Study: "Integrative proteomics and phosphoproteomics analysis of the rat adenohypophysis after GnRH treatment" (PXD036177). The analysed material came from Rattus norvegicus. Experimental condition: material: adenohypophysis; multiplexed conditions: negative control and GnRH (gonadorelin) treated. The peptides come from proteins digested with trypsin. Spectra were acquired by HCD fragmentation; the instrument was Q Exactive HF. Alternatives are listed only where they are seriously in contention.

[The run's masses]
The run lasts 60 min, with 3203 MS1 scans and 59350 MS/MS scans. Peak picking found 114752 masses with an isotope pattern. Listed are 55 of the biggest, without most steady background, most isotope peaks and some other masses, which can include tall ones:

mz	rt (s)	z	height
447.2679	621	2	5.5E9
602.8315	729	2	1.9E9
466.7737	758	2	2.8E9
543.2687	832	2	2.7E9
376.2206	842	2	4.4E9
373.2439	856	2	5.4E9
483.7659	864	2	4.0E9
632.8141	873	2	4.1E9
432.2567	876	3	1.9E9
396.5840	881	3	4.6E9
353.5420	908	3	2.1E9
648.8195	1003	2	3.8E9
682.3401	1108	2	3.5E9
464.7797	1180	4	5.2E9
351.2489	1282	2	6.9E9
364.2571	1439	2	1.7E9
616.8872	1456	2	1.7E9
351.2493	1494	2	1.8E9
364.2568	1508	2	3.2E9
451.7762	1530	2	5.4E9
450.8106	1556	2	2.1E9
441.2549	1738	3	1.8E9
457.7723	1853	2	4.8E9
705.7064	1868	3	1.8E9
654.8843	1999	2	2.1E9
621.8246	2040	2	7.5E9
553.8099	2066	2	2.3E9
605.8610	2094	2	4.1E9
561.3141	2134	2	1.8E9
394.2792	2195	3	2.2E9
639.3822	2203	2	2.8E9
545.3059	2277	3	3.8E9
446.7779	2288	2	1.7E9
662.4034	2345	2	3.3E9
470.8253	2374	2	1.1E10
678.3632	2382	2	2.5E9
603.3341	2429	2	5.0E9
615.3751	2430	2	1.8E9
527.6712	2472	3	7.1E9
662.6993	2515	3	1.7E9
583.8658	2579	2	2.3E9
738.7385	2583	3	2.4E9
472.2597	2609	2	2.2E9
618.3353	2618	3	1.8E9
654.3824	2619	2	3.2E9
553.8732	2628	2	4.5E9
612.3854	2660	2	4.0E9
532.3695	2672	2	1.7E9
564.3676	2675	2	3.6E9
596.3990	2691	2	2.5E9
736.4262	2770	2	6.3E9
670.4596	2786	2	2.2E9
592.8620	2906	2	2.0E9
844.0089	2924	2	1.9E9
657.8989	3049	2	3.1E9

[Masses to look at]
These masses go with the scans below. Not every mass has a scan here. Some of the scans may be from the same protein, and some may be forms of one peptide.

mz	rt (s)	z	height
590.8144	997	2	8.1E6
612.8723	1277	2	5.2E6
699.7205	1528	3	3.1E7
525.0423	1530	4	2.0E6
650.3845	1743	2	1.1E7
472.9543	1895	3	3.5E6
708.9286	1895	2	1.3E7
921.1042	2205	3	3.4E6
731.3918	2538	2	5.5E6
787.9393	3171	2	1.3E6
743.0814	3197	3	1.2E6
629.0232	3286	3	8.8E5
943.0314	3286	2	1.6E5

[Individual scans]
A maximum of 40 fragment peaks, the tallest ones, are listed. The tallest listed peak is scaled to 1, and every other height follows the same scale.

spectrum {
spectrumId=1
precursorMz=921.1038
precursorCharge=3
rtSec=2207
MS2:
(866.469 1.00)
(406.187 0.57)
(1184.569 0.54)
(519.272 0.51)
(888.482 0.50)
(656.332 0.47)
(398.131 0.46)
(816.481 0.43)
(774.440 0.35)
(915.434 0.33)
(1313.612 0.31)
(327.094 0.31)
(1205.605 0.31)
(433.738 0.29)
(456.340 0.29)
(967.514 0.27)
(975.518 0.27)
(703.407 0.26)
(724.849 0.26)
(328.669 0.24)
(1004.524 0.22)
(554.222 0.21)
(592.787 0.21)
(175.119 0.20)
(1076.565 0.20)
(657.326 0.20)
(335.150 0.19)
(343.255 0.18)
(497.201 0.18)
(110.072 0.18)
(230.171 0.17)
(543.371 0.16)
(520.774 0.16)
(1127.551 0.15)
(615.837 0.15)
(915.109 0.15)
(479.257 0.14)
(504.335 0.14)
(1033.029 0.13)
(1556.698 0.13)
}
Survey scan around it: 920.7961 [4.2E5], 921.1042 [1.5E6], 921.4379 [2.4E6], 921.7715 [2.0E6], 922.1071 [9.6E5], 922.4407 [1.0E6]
Ranked matches: {"(tmt)-IISC(cam)ANSTENEEGC(cam)TPLHLAC(cam)R": "99%"}
Protein: 85/88 kDa calcium-independent phospholipase A2 (Pla2g6, P97570)
Matched peaks:
  110.07 immonium H
  175.12 y1
  230.17 intact tag
  328.67 y5(2+)
  335.15 y2
  343.26 b1
  406.19 y3
  433.74 y7(2+)
  456.34 b2
  519.27 y4
  543.37 b3
  592.79 y10(2+)
  656.33 y5
  703.41 b4
  774.44 b5
  866.47 y7
  888.48 b6
  915.43 precursor-NH3(3+)
  967.51 y8
  975.52 b7
  1076.57 b8
  1127.55 y9
  1184.57 y10
  1205.61 b9
  1313.61 y11
  1556.70 y13

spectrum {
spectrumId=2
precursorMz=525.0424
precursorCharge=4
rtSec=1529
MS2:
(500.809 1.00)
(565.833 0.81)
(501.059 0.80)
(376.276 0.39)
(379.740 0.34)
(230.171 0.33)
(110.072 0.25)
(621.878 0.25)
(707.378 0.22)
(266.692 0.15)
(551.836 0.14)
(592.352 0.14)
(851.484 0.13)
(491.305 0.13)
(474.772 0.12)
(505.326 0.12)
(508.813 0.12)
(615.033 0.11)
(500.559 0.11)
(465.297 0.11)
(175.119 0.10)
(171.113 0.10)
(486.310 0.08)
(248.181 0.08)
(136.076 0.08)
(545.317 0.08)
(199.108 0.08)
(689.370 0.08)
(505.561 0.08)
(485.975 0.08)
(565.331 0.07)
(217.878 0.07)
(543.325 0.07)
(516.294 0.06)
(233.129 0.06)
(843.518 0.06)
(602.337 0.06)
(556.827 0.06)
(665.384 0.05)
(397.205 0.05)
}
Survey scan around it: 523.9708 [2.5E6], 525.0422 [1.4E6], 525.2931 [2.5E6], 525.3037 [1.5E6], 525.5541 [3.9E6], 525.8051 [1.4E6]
Ranked matches: {"(tmt)-K(tmt)NIDSNPYDTDK(tmt)": "99%"}
Protein: Vesicle-fusing ATPase (Nsf, Q9QUL6)
Matched peaks:
  136.08 immonium Y
  230.17 intact tag
  376.28 y1
  465.30 b4(2+)
  491.31 y2
  508.81 b5(2+)
  556.83 b6-H2O(2+)
  565.83 b6(2+)
  592.35 y3
  689.37 y4-H2O
  707.38 y4

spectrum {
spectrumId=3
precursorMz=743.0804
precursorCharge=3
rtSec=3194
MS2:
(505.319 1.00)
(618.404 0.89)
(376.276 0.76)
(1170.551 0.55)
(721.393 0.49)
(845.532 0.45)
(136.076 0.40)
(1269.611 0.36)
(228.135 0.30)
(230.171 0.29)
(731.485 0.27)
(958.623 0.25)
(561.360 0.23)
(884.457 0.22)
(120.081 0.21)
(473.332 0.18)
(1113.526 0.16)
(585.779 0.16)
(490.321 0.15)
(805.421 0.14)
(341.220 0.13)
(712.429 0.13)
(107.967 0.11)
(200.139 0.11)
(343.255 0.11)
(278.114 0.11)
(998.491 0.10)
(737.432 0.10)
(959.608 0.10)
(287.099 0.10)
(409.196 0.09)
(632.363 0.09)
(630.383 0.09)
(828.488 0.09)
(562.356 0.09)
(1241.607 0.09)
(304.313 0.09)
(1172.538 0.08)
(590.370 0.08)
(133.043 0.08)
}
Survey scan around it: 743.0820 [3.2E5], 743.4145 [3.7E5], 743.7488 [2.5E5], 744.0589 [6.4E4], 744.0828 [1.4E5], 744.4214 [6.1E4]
Ranked matches: {"(tmt)-LFAC(cam)YNDGVINLLEK(tmt)": "99%"}
Protein: Clathrin coat assembly protein AP180 (Snap91, Q05140)
Matched peaks:
  120.08 immonium F
  133.04 immonium C(cam)
  136.08 immonium Y
  200.14 internal IN-CO
  228.14 internal IN
  230.17 intact tag
  278.11 internal YN
  287.10 internal NDG
  341.22 internal INL
  343.26 b1
  376.28 y1
  490.32 b2
  505.32 y2
  561.36 b3
  618.40 y3
  721.39 b4
  731.49 y4
  845.53 y5
  884.46 b5
  958.62 y6
  998.49 b6
  1113.53 b7
  1170.55 b8
  1269.61 b9

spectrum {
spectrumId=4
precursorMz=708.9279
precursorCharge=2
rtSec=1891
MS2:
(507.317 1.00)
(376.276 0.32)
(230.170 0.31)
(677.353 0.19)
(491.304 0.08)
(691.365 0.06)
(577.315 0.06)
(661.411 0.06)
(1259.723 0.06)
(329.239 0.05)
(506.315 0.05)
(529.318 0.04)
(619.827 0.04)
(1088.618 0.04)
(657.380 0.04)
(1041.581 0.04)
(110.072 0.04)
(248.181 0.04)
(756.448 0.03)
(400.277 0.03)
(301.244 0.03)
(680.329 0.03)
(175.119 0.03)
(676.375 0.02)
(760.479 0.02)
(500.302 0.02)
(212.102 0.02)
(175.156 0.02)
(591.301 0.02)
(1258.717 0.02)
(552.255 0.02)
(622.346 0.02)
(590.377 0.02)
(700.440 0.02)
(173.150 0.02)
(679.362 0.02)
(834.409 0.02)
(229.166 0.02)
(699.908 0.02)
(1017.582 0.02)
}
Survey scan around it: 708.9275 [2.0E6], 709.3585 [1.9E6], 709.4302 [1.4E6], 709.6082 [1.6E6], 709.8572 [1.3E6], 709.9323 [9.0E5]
Ranked matches: {"(tmt)-VAEQVGIDK(tmt)": "99%"}
Protein: a variant or close relative of Clathrin coat assembly protein AP180 (Snap91, Q05140)
Matched peaks:
  230.17 intact tag
  301.24 a1
  329.24 b1
  376.28 y1
  400.28 b2
  491.30 y2
  529.32 b3
  657.38 b4
  661.41 y4
  756.45 b5
  760.48 y5
  1017.58 y7
  1041.58 b8
  1088.62 y8

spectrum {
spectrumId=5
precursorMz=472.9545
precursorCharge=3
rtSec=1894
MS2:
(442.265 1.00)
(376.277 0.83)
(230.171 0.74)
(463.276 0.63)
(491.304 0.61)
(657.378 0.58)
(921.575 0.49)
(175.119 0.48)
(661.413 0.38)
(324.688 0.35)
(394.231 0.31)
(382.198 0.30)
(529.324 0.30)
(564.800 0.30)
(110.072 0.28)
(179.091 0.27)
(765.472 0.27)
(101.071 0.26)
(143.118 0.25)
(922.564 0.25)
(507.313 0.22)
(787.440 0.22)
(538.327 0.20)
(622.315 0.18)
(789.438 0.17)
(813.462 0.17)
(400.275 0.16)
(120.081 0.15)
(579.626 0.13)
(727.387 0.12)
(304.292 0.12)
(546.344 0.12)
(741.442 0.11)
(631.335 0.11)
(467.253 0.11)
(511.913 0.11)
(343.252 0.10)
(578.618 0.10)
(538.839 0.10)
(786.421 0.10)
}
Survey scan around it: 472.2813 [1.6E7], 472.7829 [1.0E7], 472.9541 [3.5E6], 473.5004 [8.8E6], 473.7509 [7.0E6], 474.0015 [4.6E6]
The same neutral mass as scan 4, at another charge and at about the same time. Shared peaks include scan 4's b2, b3, b4, y1, y2 and y4.
Ranked matches: {"(tmt)-VAEQVGIDK(tmt)": "99%"}
Protein: a variant or close relative of Clathrin coat assembly protein AP180 (Snap91, Q05140)
Matched peaks:
  101.07 immonium Q
  230.17 intact tag
  376.28 y1
  400.28 b2
  491.30 y2
  529.32 b3
  657.38 b4
  661.41 y4
  813.46 b6

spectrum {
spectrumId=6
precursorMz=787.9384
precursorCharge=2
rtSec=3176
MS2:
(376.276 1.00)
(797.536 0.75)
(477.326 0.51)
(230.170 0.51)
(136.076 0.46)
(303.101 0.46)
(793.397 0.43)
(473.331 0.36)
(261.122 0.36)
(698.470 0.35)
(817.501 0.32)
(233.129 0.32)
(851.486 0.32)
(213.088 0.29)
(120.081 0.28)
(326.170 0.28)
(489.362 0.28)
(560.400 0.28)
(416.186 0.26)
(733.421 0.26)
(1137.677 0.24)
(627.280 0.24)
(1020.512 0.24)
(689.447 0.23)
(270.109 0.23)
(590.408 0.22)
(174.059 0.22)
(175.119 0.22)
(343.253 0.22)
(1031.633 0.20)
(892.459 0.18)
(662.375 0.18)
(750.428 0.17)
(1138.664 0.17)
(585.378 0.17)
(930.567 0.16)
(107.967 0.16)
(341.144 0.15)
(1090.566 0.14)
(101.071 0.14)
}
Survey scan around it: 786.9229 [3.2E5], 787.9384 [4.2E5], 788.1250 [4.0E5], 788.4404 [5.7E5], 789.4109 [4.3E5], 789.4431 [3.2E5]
Ranked matches: {"(ac)-MELQTLQEALK(tmt)": "99%"}
Protein: PHD finger protein 21A (Phf21a, F1M6K4)
Matched peaks:
  101.07 immonium Q
  174.06 b1
  230.17 intact tag
  303.10 b2
  376.28 y1
  416.19 b3
  489.36 y2
  560.40 y3
  627.28 b5-H2O
  689.45 y4
  817.50 y5
  1031.63 y7
Likely interfering peptide: (tmt)-IIELVPDGAPYITC(cam)ITK(tmt)/3 at m/z 787.79, with y2 477.33, y3 590.41, b4 698.47, b5 797.54, y5 851.49, b9 1137.68

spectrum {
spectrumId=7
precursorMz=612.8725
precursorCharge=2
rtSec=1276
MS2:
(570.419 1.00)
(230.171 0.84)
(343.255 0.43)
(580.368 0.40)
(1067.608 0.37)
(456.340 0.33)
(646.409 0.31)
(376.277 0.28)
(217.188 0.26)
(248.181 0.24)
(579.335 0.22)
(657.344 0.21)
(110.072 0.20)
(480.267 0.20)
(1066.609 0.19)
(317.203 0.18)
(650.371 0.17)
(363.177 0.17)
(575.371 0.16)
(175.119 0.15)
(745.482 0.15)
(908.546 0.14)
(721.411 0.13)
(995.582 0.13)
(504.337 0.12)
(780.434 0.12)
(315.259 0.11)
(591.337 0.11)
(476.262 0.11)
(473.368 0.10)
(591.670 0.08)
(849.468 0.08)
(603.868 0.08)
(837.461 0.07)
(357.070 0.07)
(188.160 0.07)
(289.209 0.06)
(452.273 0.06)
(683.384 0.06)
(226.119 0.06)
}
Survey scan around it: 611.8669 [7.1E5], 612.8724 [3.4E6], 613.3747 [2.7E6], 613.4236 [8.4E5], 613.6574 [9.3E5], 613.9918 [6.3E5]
Ranked matches: {"(tmt)-SYVAAQK(tmt)": "99%"}
Protein: Tetratricopeptide repeat domain 8 (Ttc8, A0A8I5ZJC8)
Matched peaks:
  230.17 intact tag
  289.21 a1
  317.20 b1
  376.28 y1
  452.27 a2
  480.27 b2
  504.34 y2
  575.37 y3
  579.34 b3
  603.87 precursor-H2O(2+)
  646.41 y4
  650.37 b4
  721.41 b5
  745.48 y5
  849.47 b6
  908.55 y6

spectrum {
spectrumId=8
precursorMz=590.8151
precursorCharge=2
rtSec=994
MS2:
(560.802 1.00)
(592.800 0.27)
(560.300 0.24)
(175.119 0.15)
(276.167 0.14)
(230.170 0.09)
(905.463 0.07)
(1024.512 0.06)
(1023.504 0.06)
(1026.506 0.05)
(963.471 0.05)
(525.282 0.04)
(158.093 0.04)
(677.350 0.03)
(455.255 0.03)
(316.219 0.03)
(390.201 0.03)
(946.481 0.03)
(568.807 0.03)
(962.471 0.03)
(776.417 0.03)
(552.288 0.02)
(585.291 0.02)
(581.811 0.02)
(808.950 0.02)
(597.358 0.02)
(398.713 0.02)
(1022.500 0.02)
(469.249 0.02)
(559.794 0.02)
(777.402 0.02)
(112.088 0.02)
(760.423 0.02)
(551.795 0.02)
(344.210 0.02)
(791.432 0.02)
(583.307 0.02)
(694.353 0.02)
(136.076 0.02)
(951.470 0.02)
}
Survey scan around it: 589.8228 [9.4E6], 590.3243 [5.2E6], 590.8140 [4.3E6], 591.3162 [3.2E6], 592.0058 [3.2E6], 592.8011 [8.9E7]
Ranked matches: {"(tmt)-C(cam)TVSVETR": "99%"}
Protein: Unconventional myosin-Id (Myo1d, Q63357)
Matched peaks:
  112.09 immonium R-NH3
  158.09 y1-NH3
  175.12 y1
  230.17 intact tag
  276.17 y2
  390.20 b1
  581.81 precursor-H2O(2+)
  677.35 b4
  776.42 b5
  791.43 y7
  905.46 b6

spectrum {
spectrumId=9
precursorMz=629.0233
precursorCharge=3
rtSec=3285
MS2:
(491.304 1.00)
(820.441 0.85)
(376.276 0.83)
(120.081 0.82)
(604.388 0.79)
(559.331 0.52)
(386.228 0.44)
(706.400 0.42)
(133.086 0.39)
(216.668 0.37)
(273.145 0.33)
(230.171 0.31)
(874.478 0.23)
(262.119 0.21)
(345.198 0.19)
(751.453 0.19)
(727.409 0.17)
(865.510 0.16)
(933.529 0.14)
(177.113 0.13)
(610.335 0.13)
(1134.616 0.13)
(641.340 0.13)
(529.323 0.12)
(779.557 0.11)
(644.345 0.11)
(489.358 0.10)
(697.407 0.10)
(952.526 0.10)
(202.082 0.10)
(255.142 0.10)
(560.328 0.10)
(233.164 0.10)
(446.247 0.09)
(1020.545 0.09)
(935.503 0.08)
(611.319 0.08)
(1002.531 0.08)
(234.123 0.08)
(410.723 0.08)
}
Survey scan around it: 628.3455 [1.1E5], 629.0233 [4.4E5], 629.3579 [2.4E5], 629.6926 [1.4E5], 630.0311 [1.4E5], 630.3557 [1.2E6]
Ranked matches: {"(tmt)-N(deam)TLFNLSNFLDK(tmt)": "99%"}
Protein: Clathrin coat assembly protein AP180 (Snap91, Q05140) (or a close relative)
Matched peaks:
  120.08 immonium F
  202.08 internal SN
  230.17 intact tag
  234.12 internal FN-CO
  262.12 internal FN
  345.20 b1
  376.28 y1
  446.25 b2
  491.30 y2
  559.33 b3
  604.39 y3
  706.40 b4
  751.45 y4
  820.44 b5
  865.51 y5
  933.53 b6
  935.50 y6-NH3
  952.53 y6
  1020.55 b7
  1134.62 b8

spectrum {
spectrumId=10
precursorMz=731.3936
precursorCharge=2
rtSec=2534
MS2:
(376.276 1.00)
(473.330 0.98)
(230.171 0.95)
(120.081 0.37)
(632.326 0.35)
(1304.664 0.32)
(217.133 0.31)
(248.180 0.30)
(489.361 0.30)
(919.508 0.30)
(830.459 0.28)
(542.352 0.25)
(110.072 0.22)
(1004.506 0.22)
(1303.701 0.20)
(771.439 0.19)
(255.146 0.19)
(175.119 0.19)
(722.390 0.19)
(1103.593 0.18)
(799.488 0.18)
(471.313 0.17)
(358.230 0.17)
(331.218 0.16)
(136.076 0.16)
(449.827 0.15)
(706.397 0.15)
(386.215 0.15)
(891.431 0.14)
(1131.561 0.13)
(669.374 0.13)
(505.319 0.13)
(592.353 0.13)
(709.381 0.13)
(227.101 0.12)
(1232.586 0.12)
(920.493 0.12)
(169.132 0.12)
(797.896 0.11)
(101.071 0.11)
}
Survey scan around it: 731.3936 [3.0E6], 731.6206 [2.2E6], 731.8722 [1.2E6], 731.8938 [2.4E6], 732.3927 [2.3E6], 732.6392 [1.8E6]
Ranked matches: {"(tmt)-TWDC(cam)VLVSPR": "99%"}
Protein: 85/88 kDa calcium-independent phospholipase A2 (Pla2g6, P97570)
Matched peaks:
  175.12 y1
  230.17 intact tag
  255.15 y2-NH3
  331.22 b1
  632.33 b3
  722.39 precursor-H2O(2+)
  830.46 y7
  891.43 b5
  1004.51 b6
  1103.59 b7
  1131.56 y9

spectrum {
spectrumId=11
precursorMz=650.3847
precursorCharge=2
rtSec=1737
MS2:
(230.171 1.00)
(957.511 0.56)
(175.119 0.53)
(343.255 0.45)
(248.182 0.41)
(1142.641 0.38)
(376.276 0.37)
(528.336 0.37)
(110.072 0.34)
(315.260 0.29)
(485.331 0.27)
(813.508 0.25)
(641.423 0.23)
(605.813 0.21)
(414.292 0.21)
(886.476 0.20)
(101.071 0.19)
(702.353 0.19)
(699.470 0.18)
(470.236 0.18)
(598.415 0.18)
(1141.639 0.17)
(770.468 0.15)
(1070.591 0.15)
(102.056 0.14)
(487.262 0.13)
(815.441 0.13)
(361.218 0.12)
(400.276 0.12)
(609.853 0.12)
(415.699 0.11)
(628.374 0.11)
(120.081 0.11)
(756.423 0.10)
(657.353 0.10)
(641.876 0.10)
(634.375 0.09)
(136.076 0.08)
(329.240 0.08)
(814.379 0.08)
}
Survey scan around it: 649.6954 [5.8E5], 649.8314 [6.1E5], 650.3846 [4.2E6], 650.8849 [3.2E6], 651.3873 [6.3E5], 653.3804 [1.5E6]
Ranked matches: {"(tmt)-IAAITNPSQR": "99%"}
Protein: Unconventional myosin-Id (Myo1d, Q63357)
Matched peaks:
  101.07 immonium Q
  175.12 y1
  230.17 intact tag
  315.26 a1
  343.26 b1
  414.29 b2
  470.24 y4-NH3
  485.33 b3
  487.26 y4
  598.42 b4
  641.88 precursor-NH3(2+)
  699.47 b5
  702.35 y6
  813.51 b6
  815.44 y7
  886.48 y8
  957.51 y9

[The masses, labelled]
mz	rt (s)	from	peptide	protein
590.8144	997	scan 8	(tmt)-C(cam)TVSVETR	Myo1d
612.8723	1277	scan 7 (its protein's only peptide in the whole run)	(tmt)-SYVAAQK(tmt)	Ttc8 (rests on one peptide)
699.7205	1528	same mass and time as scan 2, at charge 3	(tmt)-K(tmt)NIDSNPYDTDK(tmt)	Nsf
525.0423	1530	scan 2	(tmt)-K(tmt)NIDSNPYDTDK(tmt)	Nsf
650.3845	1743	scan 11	(tmt)-IAAITNPSQR	Myo1d
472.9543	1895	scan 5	(tmt)-VAEQVGIDK(tmt)	a variant or close relative of Snap91
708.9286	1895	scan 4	(tmt)-VAEQVGIDK(tmt)	a variant or close relative of Snap91
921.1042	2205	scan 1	(tmt)-IISC(cam)ANSTENEEGC(cam)TPLHLAC(cam)R	Pla2g6
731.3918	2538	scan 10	(tmt)-TWDC(cam)VLVSPR	Pla2g6
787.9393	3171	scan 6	(ac)-MELQTLQEALK(tmt)	Phf21a
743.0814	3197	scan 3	(tmt)-LFAC(cam)YNDGVINLLEK(tmt)	Snap91
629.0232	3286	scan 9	(tmt)-N(deam)TLFNLSNFLDK(tmt)	Snap91 (or a close relative)
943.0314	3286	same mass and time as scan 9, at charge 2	(tmt)-N(deam)TLFNLSNFLDK(tmt)	Snap91 (or a close relative)

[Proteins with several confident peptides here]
- Scans 1 and 10: 2 peptides of 85/88 kDa calcium-independent phospholipase A2 (Pla2g6, P97570). These scans cover residues 54-63 and 140-161 of its 807 residues.
- Scans 3, 4, 5 and 9: 3 peptides of Clathrin coat assembly protein AP180 (Snap91, Q05140) or of its close relatives.
- Scans 8 and 11: 2 peptides of Unconventional myosin-Id (Myo1d, Q63357). These scans cover residues 119-128 and 977-984 of its 1006 residues.